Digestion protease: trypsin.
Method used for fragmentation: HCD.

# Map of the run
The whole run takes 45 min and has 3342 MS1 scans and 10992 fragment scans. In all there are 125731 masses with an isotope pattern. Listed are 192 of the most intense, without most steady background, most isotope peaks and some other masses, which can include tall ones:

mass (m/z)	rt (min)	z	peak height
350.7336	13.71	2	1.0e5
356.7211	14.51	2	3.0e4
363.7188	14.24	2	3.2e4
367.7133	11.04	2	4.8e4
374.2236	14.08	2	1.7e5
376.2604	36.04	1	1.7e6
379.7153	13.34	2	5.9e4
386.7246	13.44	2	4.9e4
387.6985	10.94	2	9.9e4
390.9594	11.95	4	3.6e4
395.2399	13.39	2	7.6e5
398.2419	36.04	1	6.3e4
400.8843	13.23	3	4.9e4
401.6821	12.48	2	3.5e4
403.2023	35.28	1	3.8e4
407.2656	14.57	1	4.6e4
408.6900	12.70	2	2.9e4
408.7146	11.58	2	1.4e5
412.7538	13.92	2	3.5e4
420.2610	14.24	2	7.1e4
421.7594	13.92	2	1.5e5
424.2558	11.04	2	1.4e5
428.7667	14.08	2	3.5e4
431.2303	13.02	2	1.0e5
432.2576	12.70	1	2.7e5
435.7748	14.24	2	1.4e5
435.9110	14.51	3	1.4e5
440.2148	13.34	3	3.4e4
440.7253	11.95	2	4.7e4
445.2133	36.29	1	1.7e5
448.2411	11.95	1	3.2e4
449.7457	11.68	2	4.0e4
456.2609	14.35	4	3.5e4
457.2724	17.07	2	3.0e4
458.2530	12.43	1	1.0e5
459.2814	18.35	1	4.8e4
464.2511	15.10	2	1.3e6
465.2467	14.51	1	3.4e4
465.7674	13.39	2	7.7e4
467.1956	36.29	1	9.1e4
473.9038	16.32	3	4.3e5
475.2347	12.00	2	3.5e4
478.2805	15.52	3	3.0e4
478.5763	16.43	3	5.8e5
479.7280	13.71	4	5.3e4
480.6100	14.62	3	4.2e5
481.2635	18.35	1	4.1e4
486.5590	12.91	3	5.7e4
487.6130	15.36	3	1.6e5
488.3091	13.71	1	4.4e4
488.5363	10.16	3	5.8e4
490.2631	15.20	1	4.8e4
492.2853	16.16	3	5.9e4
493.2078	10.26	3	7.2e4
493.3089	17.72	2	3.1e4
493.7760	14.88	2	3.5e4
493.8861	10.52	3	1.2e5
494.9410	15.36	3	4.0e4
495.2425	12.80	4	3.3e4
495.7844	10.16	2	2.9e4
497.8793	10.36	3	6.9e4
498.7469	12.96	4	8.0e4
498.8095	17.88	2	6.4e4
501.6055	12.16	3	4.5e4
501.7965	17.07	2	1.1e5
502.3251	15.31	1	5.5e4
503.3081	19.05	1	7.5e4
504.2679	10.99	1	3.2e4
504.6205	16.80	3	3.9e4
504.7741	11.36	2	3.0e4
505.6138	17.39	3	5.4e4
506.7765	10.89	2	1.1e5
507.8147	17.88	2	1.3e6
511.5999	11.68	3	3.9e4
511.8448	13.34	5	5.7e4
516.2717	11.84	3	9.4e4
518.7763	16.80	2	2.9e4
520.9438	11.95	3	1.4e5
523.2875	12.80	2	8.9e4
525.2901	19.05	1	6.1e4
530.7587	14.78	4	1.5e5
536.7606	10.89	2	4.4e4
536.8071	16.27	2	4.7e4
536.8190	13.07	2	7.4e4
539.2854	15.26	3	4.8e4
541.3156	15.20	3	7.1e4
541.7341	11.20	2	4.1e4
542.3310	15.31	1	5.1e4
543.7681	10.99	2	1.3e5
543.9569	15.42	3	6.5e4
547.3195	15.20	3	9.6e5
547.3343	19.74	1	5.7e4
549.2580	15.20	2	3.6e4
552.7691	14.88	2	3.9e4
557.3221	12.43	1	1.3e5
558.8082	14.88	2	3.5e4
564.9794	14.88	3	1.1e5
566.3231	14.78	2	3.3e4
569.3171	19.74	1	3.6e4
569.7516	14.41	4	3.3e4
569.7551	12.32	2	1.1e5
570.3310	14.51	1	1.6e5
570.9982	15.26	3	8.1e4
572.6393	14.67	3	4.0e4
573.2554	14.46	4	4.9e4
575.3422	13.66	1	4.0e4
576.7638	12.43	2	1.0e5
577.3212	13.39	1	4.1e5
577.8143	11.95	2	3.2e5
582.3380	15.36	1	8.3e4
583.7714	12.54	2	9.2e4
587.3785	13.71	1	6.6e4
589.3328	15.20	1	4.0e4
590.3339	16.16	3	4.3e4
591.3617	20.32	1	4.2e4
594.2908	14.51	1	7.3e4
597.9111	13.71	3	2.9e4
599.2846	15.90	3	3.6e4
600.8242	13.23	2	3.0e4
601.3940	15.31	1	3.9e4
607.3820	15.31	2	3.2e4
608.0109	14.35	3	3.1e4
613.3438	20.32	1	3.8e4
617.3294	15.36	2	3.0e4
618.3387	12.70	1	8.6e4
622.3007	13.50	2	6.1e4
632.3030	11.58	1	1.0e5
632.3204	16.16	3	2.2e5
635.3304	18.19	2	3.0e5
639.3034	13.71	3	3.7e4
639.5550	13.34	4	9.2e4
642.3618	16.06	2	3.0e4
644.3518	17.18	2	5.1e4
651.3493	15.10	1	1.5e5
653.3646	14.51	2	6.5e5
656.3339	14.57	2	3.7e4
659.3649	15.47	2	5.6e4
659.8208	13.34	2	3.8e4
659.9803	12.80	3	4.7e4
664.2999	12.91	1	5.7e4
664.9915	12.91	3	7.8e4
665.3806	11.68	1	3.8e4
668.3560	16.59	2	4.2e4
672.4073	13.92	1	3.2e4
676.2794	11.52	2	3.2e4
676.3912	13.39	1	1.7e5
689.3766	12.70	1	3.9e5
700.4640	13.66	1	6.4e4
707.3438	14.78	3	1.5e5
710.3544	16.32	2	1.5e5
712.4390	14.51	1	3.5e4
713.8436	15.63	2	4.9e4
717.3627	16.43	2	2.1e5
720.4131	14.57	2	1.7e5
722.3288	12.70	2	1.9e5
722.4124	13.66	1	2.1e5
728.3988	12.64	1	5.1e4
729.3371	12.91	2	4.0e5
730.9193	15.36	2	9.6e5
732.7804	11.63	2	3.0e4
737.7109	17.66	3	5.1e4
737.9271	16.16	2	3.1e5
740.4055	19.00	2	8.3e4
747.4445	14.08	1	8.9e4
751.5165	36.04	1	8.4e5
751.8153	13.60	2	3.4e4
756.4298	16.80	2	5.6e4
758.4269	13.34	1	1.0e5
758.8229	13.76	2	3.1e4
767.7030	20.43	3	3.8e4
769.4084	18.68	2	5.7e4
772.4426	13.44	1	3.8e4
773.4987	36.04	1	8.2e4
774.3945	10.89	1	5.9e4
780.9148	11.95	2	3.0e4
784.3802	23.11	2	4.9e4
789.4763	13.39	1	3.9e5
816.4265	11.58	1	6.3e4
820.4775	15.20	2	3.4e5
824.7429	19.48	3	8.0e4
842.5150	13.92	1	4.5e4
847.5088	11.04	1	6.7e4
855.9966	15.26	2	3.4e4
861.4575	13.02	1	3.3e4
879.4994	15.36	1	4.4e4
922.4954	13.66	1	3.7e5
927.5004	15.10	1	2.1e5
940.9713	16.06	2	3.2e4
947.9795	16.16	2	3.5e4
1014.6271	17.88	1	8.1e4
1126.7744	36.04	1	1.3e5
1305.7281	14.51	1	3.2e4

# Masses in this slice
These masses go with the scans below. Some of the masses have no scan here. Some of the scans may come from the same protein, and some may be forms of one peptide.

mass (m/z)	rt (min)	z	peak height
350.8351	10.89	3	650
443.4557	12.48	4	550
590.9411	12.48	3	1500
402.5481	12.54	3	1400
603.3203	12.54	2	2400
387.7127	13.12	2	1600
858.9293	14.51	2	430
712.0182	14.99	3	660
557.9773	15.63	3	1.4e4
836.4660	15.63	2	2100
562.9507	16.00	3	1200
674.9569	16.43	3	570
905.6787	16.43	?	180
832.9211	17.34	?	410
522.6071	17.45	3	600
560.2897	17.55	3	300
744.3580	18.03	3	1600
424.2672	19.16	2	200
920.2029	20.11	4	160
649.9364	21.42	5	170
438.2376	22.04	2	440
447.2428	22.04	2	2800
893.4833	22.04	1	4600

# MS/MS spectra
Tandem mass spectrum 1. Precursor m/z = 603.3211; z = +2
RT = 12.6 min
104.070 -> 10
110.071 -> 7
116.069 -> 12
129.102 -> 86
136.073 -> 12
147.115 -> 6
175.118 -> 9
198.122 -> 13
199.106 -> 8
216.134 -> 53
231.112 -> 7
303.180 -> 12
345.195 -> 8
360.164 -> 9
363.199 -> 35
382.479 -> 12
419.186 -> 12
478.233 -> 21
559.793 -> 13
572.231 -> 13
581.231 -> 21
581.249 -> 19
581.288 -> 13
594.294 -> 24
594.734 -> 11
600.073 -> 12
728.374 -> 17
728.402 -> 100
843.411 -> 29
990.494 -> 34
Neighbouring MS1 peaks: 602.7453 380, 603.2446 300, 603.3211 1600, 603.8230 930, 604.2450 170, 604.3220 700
Call: SKFDPNLTQR
Assignment confidence: 99%
Next best: nothing close
Fragment matches: {"y1": 175.118, "b2-H2O": 198.122, "b2-NH3": 199.106, "b2": 216.134, "y2": 303.180, "b3-H2O": 345.195, "b3": 363.199, "b4": 478.233, "y9++": 559.793, "y6": 728.402, "y8": 990.494}

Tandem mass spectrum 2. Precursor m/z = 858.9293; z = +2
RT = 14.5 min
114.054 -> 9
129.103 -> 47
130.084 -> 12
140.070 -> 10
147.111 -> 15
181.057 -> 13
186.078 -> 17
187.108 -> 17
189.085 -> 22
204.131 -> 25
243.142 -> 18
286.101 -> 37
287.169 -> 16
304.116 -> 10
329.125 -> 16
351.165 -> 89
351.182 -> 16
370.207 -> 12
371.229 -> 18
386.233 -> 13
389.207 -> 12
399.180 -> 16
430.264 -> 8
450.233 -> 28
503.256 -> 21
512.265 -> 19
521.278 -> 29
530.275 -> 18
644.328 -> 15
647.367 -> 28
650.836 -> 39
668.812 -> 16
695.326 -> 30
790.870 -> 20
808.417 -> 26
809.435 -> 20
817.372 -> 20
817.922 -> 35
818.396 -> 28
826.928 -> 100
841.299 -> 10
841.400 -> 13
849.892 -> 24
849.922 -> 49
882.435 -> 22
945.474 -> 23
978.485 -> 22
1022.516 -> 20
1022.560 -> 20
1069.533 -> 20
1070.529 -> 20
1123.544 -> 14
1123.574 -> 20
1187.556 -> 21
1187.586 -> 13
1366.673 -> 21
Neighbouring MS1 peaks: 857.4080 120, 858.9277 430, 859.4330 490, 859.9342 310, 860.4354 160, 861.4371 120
Call: ESSLLNQHIC[Propionamide]AVM[Oxidation]GK
Assignment confidence: 90%
Next best: nothing close
Fragment matches: {"y1-H2O": 129.103, "y1-NH3": 130.084, "y1": 147.111, "y2-NH3": 187.108, "a2": 189.085, "y2": 204.131, "b3-H2O": 286.101, "y3-CH4SO": 287.169, "b3": 304.116, "y3": 351.165, "b4-H2O": 399.180, "y4": 450.233, "b9-NH3++": 503.256, "b5-H2O": 512.265, "y5": 521.278, "b5": 530.275, "b6": 644.328, "y11++": 650.836, "y6": 695.326, "y7": 808.417, "p-H2O++": 849.922, "y8": 945.474, "b9": 1022.516, "y10": 1187.556, "b12": 1366.673}

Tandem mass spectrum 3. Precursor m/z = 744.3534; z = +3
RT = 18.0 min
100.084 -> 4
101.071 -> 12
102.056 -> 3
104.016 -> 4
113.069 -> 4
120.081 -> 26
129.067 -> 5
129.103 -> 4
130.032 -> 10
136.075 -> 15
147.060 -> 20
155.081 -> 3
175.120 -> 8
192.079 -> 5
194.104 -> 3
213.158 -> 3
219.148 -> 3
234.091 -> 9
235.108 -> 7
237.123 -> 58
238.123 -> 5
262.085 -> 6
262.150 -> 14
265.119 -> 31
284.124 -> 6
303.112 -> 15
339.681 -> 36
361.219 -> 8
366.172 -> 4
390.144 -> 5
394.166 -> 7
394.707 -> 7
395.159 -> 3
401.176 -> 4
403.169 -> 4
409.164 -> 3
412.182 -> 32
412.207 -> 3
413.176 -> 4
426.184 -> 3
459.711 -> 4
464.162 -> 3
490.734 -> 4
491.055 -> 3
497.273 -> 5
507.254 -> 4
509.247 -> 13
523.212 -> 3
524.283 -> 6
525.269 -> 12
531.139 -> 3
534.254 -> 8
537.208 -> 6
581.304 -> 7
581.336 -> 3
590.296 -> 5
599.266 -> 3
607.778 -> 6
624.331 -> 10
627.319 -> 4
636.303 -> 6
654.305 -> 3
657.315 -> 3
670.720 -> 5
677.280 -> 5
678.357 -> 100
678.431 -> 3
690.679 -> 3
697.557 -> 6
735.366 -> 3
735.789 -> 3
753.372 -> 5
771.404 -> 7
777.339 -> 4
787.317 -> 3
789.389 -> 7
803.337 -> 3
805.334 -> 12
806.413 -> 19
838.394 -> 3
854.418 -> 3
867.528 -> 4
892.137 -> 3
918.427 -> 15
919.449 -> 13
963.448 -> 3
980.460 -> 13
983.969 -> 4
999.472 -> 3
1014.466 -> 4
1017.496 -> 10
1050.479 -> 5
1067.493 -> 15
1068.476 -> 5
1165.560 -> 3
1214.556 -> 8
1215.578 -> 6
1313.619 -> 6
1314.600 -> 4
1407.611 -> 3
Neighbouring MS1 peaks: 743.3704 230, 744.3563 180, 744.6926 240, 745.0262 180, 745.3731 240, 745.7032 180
Call: TYEPGEQIVFSC[Propionamide]QPGYVSR
Assignment confidence: 90%
Next best: nothing close
Fragment matches: {"immonium Q": 101.071, "immonium E": 102.056, "immonium F": 120.081, "immonium Y": 136.075, "internal-PG": 155.081, "y1": 175.120, "internal-IV": 213.158, "internal-SC[Propionamide]-CO": 234.091, "internal-FS": 235.108, "a2": 237.123, "internal-SC[Propionamide]": 262.085, "y2": 262.150, "b2": 265.119, "internal-EPG": 284.124, "internal-C[Propionamide]Q": 303.112, "y6++": 339.681, "y3": 361.219, "a3": 366.172, "internal-SC[Propionamide]Q": 390.144, "b3": 394.166, "y7-H2O++": 394.707, "internal-PGEQ": 412.182, "y8++": 490.734, "y4-NH3": 507.254, "y4": 524.283, "internal-PGEQI": 525.269, "y9++": 534.254, "internal-FSC[Propionamide]Q": 537.208, "y5": 581.304, "y10-NH3++": 599.266, "y10++": 607.778, "internal-PGEQIV": 624.331, "y11++": 657.315, "b6": 677.280, "y6": 678.357, "a7": 777.339, "b7-H2O": 787.317, "y7-NH3": 789.389, "b7": 805.334, "y7": 806.413, "b8": 918.427, "y16++": 919.449, "y8-NH3": 963.448, "y8": 980.460, "y17++": 983.969, "b9-H2O": 999.472, "b9": 1017.496, "y9-NH3": 1050.479, "y9": 1067.493, "y10": 1214.556, "y11": 1313.619, "b12-H2O": 1407.611}

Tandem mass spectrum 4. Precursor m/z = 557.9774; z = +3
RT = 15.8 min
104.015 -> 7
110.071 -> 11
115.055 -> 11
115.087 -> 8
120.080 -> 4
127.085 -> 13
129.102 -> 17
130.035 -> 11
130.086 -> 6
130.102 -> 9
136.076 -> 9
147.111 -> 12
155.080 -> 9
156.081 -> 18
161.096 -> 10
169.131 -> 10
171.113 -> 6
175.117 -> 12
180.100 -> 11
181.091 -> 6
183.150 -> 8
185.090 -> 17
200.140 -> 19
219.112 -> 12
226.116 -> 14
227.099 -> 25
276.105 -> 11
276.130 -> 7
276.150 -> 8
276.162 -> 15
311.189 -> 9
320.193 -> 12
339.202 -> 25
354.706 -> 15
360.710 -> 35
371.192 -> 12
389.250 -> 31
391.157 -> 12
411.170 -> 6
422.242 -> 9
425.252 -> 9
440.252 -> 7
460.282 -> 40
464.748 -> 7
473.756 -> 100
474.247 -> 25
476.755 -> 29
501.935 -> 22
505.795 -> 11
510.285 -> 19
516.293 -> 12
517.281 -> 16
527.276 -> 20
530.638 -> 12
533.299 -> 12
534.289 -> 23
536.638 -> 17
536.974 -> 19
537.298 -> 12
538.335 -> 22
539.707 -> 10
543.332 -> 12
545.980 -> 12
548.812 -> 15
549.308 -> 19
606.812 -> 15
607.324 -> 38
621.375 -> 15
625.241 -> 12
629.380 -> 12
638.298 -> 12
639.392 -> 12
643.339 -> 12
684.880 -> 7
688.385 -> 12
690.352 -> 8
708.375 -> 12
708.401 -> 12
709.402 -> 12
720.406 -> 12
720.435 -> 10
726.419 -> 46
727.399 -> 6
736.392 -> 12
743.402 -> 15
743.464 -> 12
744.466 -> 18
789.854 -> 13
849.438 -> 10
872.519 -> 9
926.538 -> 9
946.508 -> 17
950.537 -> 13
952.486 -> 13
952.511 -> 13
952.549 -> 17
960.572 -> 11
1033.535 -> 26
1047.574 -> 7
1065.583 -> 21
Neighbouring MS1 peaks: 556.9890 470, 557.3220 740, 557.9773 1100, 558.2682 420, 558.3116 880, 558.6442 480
Call: KAPQLTSPELM[Oxidation]ALTR
Assignment confidence: 99%
Next best: nothing close
Fragment matches: {"y1": 175.117, "internal-SP": 185.090, "b2": 200.140, "internal-PQ": 226.116, "y2": 276.162, "b6-H2O++": 311.189, "b6++": 320.193, "internal-PQL": 339.202, "b7-H2O++": 354.706, "y6++": 360.710, "y3": 389.250, "b4": 425.252, "internal-PQLT": 440.252, "y4": 460.282, "y8-H2O++": 464.748, "y8++": 473.756, "b9++": 476.755, "b10++": 533.299, "p-CH4SO+++": 536.638, "p-CH4SO+++ isotope": 536.974, "b5": 538.335, "b11++": 606.812, "y5": 607.324, "b6-H2O": 621.375, "b6": 639.392, "b13-NH3++": 690.352, "b7-H2O": 708.401, "y6": 720.406, "b7": 726.419, "y7": 849.438, "y8": 946.508, "b9": 952.511, "y9": 1033.535, "b10-H2O": 1047.574, "b10": 1065.583}

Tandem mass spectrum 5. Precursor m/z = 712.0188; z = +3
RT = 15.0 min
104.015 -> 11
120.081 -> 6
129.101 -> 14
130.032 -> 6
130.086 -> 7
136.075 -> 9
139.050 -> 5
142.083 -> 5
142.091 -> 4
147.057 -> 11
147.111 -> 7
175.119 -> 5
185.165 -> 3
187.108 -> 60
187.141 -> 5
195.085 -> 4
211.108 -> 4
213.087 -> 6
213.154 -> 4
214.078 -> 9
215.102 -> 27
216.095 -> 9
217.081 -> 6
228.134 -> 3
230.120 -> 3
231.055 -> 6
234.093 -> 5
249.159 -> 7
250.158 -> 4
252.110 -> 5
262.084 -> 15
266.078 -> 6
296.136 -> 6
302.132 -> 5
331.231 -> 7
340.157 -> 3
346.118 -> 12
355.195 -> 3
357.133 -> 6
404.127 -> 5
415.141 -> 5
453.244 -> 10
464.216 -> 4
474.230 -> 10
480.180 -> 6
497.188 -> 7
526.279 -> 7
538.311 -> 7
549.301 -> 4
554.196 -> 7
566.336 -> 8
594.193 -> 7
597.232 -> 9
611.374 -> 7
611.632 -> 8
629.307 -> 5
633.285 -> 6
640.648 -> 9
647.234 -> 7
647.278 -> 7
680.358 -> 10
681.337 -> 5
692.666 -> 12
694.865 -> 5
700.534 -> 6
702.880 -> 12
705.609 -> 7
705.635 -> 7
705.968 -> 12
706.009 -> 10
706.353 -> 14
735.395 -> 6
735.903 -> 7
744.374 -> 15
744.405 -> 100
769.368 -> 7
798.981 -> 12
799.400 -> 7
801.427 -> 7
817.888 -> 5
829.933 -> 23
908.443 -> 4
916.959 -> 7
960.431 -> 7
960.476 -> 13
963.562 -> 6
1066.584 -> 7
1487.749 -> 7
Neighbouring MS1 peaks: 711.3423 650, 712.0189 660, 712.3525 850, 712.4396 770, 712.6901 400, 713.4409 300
Call: DVSC[Propionamide]GNPPQVENAIIHNQK
Assignment confidence: 40%
Next best: nothing close
Fragment matches: {"y1-H2O": 129.101, "y1-NH3": 130.086, "y1": 147.111, "a2": 187.108, "b2": 215.102, "b3": 302.132, "internal-C[Propionamide]GN": 346.118, "y4": 526.279, "y17+++": 640.648, "b6": 647.234, "p-H2O+++": 706.009, "p-NH3+++": 706.353, "y13-H2O++": 735.395, "y13-H2O++ isotope": 735.903, "y13++": 744.405, "y14++": 801.427, "y15++": 829.933, "y16-NH3++": 908.443, "y16++": 916.959, "y17++": 960.476, "y9": 1066.584}

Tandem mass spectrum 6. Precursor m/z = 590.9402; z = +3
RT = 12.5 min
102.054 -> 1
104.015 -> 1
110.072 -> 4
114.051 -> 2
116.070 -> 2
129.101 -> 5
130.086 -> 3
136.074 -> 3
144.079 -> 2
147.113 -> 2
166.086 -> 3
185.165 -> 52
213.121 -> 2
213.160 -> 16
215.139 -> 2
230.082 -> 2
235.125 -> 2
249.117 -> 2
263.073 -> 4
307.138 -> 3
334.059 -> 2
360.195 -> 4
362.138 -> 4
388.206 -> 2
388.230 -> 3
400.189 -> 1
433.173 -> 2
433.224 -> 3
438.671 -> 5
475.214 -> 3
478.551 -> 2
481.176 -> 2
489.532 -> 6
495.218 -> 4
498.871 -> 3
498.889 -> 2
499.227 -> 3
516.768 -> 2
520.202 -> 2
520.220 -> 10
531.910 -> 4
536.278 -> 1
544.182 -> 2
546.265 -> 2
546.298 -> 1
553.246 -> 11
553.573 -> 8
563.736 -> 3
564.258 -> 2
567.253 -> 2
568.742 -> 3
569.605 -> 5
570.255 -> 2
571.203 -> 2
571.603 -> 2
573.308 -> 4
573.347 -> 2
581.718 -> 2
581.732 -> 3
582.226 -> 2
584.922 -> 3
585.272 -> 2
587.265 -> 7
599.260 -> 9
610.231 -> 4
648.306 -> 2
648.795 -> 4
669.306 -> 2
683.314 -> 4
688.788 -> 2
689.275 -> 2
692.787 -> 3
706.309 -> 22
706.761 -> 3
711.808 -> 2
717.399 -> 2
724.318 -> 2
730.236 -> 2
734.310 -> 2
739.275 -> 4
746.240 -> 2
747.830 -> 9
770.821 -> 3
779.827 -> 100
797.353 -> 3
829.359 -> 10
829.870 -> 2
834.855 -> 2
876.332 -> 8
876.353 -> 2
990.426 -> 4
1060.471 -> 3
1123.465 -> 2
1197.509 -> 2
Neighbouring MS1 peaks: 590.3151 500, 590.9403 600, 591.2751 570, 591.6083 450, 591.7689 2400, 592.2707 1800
Call: LVM[Oxidation]DVAHIHEE[Methyl]C[Carbamidomethyl]C[Carbamidomethyl]K
Assignment confidence: 85%
Next best: nothing close
Fragment matches: {"immonium E": 102.054, "immonium H": 110.072, "y1-H2O": 129.101, "y1-NH3": 130.086, "y1": 147.113, "a2": 185.165, "b2": 213.160, "b3": 360.195, "internal-VM[Oxidation]D": 362.138, "internal-HIH": 388.206, "internal-M[Oxidation]DVA": 433.173, "y6++": 438.671, "b9++": 516.768, "y12+++": 520.220, "y13+++": 553.246, "p-CH4SO+++": 569.605, "y9++": 599.260, "y4": 610.231, "y10++": 648.795, "y11++": 706.309, "y5": 739.275, "y12-CH4SO++": 747.830, "y12-H2O++": 770.821, "y12++": 779.827, "y13++": 829.359, "y6": 876.332, "y9": 1197.509}

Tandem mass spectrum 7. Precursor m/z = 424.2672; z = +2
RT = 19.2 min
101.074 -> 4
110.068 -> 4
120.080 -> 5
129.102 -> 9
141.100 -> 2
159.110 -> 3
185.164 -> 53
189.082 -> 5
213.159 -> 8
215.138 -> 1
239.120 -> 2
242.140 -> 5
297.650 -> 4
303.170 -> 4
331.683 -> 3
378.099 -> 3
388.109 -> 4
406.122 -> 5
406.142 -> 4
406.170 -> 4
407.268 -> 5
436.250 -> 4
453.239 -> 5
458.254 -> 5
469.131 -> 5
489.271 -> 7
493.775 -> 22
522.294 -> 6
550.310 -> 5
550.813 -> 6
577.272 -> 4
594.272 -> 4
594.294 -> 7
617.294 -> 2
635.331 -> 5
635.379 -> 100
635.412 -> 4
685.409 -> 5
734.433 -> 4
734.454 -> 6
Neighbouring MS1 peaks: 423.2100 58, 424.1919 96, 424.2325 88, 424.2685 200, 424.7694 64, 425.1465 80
Call: IVIDLFK
Assignment confidence: 90%
Next best: nothing close
Fragment matches: {"immonium F": 120.080, "y1-H2O": 129.102, "a2": 185.164, "b2": 213.159, "y3": 407.268, "internal-IDLF": 489.271, "y4": 522.294, "y5": 635.379, "y6": 734.454}

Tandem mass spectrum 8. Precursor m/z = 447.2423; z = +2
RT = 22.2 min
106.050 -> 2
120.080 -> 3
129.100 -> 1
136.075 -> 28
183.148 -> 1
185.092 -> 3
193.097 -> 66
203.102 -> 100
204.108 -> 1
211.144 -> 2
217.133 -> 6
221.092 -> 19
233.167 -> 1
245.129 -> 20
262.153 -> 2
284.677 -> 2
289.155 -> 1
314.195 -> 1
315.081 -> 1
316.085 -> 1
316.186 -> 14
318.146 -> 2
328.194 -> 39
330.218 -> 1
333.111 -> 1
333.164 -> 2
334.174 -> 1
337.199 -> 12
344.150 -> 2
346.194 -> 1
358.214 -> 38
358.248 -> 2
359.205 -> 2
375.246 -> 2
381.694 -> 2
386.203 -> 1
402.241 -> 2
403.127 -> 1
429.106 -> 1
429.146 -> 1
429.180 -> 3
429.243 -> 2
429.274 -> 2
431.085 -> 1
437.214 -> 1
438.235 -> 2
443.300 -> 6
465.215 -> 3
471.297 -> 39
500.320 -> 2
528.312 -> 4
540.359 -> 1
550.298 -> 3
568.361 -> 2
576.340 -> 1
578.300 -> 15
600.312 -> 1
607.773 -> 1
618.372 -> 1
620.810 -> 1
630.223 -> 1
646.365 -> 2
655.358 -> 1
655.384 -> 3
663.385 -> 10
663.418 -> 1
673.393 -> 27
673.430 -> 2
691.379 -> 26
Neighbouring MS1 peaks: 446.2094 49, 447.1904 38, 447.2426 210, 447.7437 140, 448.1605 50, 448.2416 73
Call: GYPFILPS
Assignment confidence: 99%
Next best: nothing close
Fragment matches: {"y1": 106.050, "immonium F": 120.080, "immonium Y": 136.075, "internal-LP-CO": 183.148, "y2-H2O": 185.092, "a2": 193.097, "y2": 203.102, "y2 isotope": 204.108, "internal-LP": 211.144, "internal-PF-CO": 217.133, "b2": 221.092, "internal-PF": 245.129, "y3": 316.186, "b3": 318.146, "internal-PFI": 358.214, "y4": 429.274, "p-H2O++": 438.235, "b4": 465.215, "internal-PFIL": 471.297, "y5": 576.340, "b5": 578.300, "y6-H2O": 655.384, "a6": 663.385, "y6": 673.393, "b6": 691.379}

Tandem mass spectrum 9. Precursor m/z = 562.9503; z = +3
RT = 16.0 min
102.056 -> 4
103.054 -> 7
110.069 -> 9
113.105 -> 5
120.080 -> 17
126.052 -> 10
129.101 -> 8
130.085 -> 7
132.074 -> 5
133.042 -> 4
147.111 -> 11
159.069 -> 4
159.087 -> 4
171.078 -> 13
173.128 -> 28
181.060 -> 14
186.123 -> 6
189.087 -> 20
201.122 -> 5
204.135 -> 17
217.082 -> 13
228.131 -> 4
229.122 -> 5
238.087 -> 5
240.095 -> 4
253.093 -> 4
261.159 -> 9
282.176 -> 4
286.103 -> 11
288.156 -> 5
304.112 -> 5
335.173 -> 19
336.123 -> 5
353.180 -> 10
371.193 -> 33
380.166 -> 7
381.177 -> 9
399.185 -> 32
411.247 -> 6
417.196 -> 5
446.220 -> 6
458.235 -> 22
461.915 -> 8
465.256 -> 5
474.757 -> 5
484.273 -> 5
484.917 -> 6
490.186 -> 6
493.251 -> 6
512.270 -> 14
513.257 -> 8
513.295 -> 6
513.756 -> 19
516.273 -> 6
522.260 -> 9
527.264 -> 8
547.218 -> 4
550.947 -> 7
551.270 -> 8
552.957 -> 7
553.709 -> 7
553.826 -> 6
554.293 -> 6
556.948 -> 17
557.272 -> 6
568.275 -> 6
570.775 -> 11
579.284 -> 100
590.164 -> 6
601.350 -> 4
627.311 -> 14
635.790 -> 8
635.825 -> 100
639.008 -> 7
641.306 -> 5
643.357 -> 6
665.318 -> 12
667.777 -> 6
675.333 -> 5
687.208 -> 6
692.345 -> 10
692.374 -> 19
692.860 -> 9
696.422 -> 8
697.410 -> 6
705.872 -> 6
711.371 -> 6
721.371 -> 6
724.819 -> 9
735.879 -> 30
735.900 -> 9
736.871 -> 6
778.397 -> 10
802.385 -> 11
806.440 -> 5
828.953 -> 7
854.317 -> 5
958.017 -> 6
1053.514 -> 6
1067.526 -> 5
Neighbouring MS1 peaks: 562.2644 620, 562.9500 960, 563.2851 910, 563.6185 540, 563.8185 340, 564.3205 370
Relative to scan 2, the neutral mass is about 30.01 Da lighter. Recurring here: that scan's b3, y1 and y2. Shifted by that mass, divided by the ion's charge: scan 2's y6 to 665.318, y7 to 778.397, y11++ to 635.825.
Call: ESSLLNQHIC[Carbamidomethyl]AVMGK
Assignment confidence: 99%
Next best: nothing close
Fragment matches: {"a1": 102.056, "immonium H": 110.069, "y1-H2O": 129.101, "y1-NH3": 130.085, "immonium C(cam)": 133.042, "y1": 147.111, "internal-SL-CO": 173.128, "y2-H2O": 186.123, "a2": 189.087, "internal-SL": 201.122, "y2": 204.135, "b2": 217.082, "b3-H2O": 286.103, "internal-SSL": 288.156, "b3": 304.112, "y3": 335.173, "internal-NQH": 380.166, "b4-H2O": 399.185, "b4": 417.196, "b8-H2O++": 446.220, "y8++": 458.235, "y12+++": 461.915, "internal-LNQH": 493.251, "b5-H2O": 512.270, "y9-NH3++": 513.756, "y9++": 522.260, "p-H2O+++": 556.948, "p-NH3+++": 557.272, "y10-NH3++": 570.775, "y10++": 579.284, "b11++": 627.311, "y11++": 635.825, "y6": 665.318, "y12++": 692.374, "y13++": 735.879, "y7": 778.397}

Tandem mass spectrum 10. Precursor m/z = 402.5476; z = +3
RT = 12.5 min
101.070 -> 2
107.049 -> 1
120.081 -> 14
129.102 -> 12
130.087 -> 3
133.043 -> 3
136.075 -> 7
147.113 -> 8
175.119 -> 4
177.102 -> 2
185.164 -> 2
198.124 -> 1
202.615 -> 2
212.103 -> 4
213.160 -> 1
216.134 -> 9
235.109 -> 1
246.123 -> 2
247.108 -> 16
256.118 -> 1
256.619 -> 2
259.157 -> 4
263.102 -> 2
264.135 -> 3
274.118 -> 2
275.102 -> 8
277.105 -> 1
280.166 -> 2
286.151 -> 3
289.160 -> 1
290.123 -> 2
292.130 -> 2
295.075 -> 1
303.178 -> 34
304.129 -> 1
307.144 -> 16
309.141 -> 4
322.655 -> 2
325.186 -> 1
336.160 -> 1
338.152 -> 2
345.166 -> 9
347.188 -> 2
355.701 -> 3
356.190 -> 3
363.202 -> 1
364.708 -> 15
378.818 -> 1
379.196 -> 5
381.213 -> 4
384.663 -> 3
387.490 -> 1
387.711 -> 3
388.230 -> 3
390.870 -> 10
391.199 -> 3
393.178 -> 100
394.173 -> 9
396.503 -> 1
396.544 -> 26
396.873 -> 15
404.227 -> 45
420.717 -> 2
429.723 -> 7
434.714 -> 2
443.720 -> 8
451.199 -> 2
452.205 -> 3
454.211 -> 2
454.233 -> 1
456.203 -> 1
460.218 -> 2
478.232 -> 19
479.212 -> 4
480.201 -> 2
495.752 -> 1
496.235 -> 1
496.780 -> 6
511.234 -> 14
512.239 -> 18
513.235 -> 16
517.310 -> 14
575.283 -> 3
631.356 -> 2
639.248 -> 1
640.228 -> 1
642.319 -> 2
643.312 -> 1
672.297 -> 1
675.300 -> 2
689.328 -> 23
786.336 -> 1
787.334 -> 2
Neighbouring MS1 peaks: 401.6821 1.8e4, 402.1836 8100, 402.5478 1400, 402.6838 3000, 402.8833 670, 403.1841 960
The same neutral mass as scan 1, at another charge and at about the same time. The peaks in common include that scan's b2, b3, b4, y1 and y2.
Call: SKFDPNLTQR
Assignment confidence: 99%
Next best: nothing close
Fragment matches: {"immonium Q": 101.070, "immonium F": 120.081, "y1": 175.119, "b2-H2O": 198.124, "y3++": 202.615, "internal-PN": 212.103, "b2": 216.134, "internal-FD-CO": 235.109, "y4++": 259.157, "internal-FD": 263.102, "y2-NH3": 286.151, "y2": 303.178, "internal-PNL": 325.186, "b6-H2O++": 336.160, "b6++": 345.166, "y6-H2O++": 355.701, "y6-NH3++": 356.190, "b3": 363.202, "y6++": 364.708, "internal-KFD": 391.199, "p-H2O+++": 396.544, "p-NH3+++": 396.873, "y3": 404.227, "b8-NH3++": 443.720, "b4-H2O": 460.218, "b4": 478.232, "y8++": 495.752, "y4": 517.310, "b5": 575.283, "y5": 631.356, "b6-NH3": 672.297, "b6": 689.328}

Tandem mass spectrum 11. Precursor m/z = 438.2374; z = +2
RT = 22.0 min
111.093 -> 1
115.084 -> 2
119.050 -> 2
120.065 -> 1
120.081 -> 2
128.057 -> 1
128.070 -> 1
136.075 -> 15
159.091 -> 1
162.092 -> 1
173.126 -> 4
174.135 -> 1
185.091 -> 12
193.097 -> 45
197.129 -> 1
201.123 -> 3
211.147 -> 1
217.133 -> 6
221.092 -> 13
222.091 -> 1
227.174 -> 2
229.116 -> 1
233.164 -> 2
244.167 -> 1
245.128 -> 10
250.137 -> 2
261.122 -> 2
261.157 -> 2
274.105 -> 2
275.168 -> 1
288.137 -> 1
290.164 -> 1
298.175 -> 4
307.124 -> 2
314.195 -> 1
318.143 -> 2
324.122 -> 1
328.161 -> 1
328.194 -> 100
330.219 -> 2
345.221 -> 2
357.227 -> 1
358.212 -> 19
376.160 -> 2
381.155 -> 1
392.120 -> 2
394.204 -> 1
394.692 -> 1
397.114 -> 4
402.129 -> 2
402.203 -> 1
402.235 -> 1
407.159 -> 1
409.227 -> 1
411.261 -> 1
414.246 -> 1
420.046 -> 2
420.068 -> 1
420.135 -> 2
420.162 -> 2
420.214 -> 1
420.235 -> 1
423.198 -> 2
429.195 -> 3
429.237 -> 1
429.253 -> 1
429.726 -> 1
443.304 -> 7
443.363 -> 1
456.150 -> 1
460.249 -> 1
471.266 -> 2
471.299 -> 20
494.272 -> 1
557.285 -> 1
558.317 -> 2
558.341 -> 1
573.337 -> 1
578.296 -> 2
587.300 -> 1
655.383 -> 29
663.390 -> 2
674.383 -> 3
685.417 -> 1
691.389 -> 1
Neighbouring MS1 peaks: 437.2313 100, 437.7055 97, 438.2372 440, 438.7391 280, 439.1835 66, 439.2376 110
Against scan 8, the neutral mass is about 18.01 Da lighter. Shared peaks include scan 8's b2, b3, b5 and b6. Shifted by that mass: scan 8's y2 to 185.091, y3 to 298.175, y4 to 411.261, y6 to 655.383.
Call: GYPFILPS[Dehydrated]
Assignment confidence: 85%
Next best: nothing close
Fragment matches: {"immonium F": 120.081, "immonium Y": 136.075, "y2": 185.091, "a2": 193.097, "b2": 221.092, "y3": 298.175, "b3": 318.143, "internal-PFI": 358.212, "y4": 411.261, "p-H2O++": 429.237, "p-NH3++": 429.726, "internal-PFIL": 471.299, "b5": 578.296, "y6": 655.383, "a6": 663.390, "b6": 691.389}

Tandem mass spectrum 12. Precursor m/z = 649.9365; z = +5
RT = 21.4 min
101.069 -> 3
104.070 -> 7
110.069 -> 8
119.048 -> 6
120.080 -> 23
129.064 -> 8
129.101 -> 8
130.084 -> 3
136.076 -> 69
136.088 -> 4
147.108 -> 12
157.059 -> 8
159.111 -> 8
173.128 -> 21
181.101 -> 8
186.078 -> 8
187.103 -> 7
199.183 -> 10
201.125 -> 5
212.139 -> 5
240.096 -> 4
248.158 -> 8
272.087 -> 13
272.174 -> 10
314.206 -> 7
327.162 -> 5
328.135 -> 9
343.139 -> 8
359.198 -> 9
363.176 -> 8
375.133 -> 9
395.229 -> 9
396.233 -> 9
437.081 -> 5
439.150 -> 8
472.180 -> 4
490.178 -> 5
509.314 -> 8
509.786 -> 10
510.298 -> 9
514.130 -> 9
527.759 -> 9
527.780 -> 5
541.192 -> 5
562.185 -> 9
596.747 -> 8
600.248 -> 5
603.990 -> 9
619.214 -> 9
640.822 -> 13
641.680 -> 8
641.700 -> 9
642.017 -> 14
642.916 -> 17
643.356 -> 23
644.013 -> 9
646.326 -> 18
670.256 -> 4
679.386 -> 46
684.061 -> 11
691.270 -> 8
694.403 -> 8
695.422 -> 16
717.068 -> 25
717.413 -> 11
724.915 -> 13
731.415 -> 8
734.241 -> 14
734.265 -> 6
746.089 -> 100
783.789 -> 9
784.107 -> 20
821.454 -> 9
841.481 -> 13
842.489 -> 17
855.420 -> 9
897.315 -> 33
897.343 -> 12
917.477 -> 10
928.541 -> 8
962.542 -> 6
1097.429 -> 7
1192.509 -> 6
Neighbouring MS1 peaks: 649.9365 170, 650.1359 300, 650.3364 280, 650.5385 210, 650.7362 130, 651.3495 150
Call: M[Oxidation]PC[Propionamide]AEDYLSLILNRLC[Carbamidomethyl]VLHEKTPVSEK
Assignment confidence: 35%
Next best: nothing close
Fragment matches: {"immonium H": 110.069, "y1-H2O": 129.101, "y1-NH3": 130.084, "immonium Y": 136.076, "internal-LSL": 314.206, "internal-C[Propionamide]AE": 375.133, "b4": 490.178, "y9++": 527.780, "y15+++": 603.990, "b5": 619.214, "y16+++": 641.680, "y16+++ isotope": 642.017, "p-H2O^5": 646.326, "y17+++": 679.386, "y18+++": 717.068, "b6": 734.241, "y19+++": 746.089, "y20+++": 783.789, "b7": 897.315, "y8": 917.477, "b9": 1097.429, "b10-H2O": 1192.509}

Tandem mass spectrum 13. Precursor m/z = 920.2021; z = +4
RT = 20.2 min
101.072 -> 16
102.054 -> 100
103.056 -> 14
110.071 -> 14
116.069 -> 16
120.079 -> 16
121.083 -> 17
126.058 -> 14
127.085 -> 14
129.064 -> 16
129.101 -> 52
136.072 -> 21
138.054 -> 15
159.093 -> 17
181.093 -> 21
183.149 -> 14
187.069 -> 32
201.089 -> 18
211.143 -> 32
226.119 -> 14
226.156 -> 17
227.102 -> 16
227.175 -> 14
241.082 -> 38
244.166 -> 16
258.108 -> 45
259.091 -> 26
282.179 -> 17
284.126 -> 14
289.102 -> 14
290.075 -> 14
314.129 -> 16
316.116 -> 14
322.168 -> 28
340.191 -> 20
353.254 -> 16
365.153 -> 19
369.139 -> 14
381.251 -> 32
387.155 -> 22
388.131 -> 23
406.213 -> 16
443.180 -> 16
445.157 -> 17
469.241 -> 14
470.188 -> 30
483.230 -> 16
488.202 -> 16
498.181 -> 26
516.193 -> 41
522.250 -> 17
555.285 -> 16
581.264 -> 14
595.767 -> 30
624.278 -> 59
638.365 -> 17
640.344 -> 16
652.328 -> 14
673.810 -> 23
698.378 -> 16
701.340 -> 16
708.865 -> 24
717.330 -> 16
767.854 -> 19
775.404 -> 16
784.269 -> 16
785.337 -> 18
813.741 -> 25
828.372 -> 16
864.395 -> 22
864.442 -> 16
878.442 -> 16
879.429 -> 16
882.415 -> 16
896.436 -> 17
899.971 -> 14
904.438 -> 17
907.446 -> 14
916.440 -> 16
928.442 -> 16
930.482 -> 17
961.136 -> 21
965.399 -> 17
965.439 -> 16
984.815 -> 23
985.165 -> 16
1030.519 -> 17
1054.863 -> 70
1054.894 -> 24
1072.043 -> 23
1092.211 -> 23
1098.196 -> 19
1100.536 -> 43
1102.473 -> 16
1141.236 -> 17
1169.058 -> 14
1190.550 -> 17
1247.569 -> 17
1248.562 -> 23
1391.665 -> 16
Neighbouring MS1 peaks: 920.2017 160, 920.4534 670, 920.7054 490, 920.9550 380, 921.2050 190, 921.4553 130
Call: AGEEEPLAVAWSTHGPADLVLTSVGPQHAGTYSC[Carbamidomethyl]R[Methyl]
Assignment confidence: 80%
Next best: nothing close
Fragment matches: {"a2": 101.072, "immonium E": 102.054, "immonium H": 110.071, "b2": 129.064, "immonium W": 159.093, "internal-GPA": 226.119, "b3": 258.108, "internal-PLA": 282.179, "internal-GEE": 316.116, "b4-H2O": 369.139, "internal-PLAV": 381.251, "b4": 387.155, "internal-EEE": 388.131, "internal-GEEE": 445.157, "b5-H2O": 498.181, "b5": 516.193, "y10++": 595.767, "y11++": 624.278, "internal-PLAVAW": 638.365, "y12++": 673.810, "y13++": 717.330, "y14++": 767.854, "y7": 828.372, "b9-H2O": 878.442, "b9": 896.436, "y25+++": 904.438, "y17++": 930.482, "y27+++": 961.136, "y8": 965.439, "y28+++": 984.815, "y30+++": 1054.863, "y20++": 1072.043, "y21++": 1100.536, "y22++": 1169.058, "y10": 1190.550, "y11": 1247.569, "y11 isotope": 1248.562, "y26++": 1391.665}

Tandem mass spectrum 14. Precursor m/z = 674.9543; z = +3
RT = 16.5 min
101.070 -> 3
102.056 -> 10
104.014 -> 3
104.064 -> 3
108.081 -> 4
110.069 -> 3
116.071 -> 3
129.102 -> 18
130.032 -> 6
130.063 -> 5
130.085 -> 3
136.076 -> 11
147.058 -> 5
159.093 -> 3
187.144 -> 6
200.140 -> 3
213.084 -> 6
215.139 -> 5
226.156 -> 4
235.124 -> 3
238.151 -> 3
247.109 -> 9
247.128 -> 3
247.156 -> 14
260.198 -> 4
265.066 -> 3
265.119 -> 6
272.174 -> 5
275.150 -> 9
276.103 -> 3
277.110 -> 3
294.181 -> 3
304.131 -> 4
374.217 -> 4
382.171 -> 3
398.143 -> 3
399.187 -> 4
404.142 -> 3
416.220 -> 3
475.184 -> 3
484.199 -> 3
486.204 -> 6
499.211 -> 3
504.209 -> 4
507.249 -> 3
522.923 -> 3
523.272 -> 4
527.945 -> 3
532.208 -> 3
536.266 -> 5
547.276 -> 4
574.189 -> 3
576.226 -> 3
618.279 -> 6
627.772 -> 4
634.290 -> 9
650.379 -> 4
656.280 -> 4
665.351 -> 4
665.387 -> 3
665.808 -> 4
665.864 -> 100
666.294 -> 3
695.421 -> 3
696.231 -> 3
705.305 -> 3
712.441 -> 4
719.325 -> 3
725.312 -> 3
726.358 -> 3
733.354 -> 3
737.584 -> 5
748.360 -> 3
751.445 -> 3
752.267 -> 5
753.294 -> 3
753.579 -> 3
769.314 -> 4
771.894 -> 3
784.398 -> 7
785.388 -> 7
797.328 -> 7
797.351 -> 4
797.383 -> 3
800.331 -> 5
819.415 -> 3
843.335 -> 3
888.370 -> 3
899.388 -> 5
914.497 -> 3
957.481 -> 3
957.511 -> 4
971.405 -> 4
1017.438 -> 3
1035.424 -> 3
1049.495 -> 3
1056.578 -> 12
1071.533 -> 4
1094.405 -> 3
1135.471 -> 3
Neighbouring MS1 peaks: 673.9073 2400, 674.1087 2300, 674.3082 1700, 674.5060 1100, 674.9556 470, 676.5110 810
Call: NPDGDVNGPWC[Propionamide]YTM[Oxidation]NPR
Assignment confidence: 30%
Next best: nothing close
Fragment matches: {"immonium Y": 136.076, "immonium W": 159.093, "y2": 272.174, "y6++": 399.187, "y7++": 486.204, "y9++": 627.772, "y5": 634.290, "y10++": 656.280, "b8": 769.314, "y6": 797.351, "y7": 971.405, "b10-NH3": 1035.424}

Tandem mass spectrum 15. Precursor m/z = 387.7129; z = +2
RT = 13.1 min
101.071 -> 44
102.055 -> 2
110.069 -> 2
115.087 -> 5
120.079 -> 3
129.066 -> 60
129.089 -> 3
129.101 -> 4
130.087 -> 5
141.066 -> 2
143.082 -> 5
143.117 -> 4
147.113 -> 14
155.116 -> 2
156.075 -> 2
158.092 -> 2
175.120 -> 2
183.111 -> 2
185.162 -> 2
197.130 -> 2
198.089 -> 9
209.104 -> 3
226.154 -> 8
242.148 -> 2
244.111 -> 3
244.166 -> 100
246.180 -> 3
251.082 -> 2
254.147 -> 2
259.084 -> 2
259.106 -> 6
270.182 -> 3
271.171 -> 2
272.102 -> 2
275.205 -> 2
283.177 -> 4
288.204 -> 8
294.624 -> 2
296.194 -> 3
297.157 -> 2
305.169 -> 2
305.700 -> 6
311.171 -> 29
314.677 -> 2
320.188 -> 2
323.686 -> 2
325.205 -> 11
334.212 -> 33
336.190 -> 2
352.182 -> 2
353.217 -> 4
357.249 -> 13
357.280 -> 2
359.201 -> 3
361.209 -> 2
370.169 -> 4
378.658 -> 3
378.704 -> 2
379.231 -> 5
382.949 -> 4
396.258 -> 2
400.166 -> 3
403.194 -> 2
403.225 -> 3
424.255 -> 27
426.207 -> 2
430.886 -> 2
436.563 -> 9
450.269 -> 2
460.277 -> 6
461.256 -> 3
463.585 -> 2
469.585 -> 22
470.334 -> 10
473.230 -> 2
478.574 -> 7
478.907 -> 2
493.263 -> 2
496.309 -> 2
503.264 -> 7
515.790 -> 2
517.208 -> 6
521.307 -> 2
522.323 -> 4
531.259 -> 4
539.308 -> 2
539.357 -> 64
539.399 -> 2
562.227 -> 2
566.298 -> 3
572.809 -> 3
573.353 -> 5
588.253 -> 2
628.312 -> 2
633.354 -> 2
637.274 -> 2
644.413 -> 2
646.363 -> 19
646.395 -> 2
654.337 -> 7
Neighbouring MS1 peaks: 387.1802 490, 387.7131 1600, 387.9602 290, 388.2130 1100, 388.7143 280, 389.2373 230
Call: none found

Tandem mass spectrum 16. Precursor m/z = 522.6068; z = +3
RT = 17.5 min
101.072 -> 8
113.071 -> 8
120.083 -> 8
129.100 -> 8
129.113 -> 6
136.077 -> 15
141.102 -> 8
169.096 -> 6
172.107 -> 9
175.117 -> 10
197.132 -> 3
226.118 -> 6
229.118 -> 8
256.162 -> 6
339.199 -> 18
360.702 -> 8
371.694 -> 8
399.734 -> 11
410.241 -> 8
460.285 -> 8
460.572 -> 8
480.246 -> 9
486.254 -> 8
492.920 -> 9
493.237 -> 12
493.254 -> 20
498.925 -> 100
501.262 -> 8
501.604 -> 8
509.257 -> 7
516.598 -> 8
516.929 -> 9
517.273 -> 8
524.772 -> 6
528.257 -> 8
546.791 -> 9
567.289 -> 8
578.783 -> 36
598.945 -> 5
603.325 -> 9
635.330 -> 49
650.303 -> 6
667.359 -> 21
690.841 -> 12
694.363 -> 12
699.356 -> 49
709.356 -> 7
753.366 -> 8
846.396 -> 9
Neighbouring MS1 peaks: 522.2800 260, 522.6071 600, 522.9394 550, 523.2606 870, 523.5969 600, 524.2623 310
Against scan 4, the neutral mass is about 106.11 Da lighter. Shared peaks include scan 4's y1, y4 and y6++. Moved by the same mass: that scan's b9 to 846.396 (b8 here).
Call: APQLTSPELM[Oxidation]ALTR plus a sodium ion in place of a proton (+21.982 Da), site not determined
Assignment confidence: 90%
Next best: nothing close
Fragment matches: {"immonium R": 129.113, "a2": 141.102, "b2": 169.096, "y1": 175.117, "internal-PQL": 339.199, "y6++": 360.702, "b4": 410.241, "y4": 460.285, "y13+++": 498.925, "p-H2O+++": 516.598, "p-NH3+++": 516.929, "y9++": 528.257, "y10++": 578.783, "y11-CH4SO++": 603.325, "y11++": 635.330, "y12-CH4SO++": 667.359, "y12-NH3++": 690.841, "y12++": 699.356, "b8": 846.396}

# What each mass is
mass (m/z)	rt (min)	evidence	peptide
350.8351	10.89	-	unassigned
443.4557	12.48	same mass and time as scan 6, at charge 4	LVM[Oxidation]DVAHIHEE[Methyl]C[Carbamidomethyl]C[Carbamidomethyl]K
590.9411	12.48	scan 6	LVM[Oxidation]DVAHIHEE[Methyl]C[Carbamidomethyl]C[Carbamidomethyl]K
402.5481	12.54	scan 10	SKFDPNLTQR
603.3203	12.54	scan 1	SKFDPNLTQR
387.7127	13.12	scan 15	unassigned
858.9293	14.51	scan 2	ESSLLNQHIC[Propionamide]AVM[Oxidation]GK
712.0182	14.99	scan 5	DVSC[Propionamide]GNPPQVENAIIHNQK (only a guess)
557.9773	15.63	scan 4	KAPQLTSPELM[Oxidation]ALTR
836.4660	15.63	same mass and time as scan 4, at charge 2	KAPQLTSPELM[Oxidation]ALTR
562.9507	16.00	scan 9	ESSLLNQHIC[Carbamidomethyl]AVMGK
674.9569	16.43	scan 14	NPDGDVNGPWC[Propionamide]YTM[Oxidation]NPR (only a guess)
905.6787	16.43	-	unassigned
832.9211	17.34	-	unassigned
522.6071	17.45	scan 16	APQLTSPELM[Oxidation]ALTR, carrying a sodium ion in place of a proton (+21.982 Da) at an undetermined site
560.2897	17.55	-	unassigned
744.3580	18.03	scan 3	TYEPGEQIVFSC[Propionamide]QPGYVSR
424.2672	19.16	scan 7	IVIDLFK
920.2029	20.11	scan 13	AGEEEPLAVAWSTHGPADLVLTSVGPQHAGTYSC[Carbamidomethyl]R[Methyl] (uncertain)
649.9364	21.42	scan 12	M[Oxidation]PC[Propionamide]AEDYLSLILNRLC[Carbamidomethyl]VLHEKTPVSEK (only a guess)
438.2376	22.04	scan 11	GYPFILPS[Dehydrated]
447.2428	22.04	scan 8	GYPFILPS
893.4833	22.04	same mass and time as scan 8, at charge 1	GYPFILPS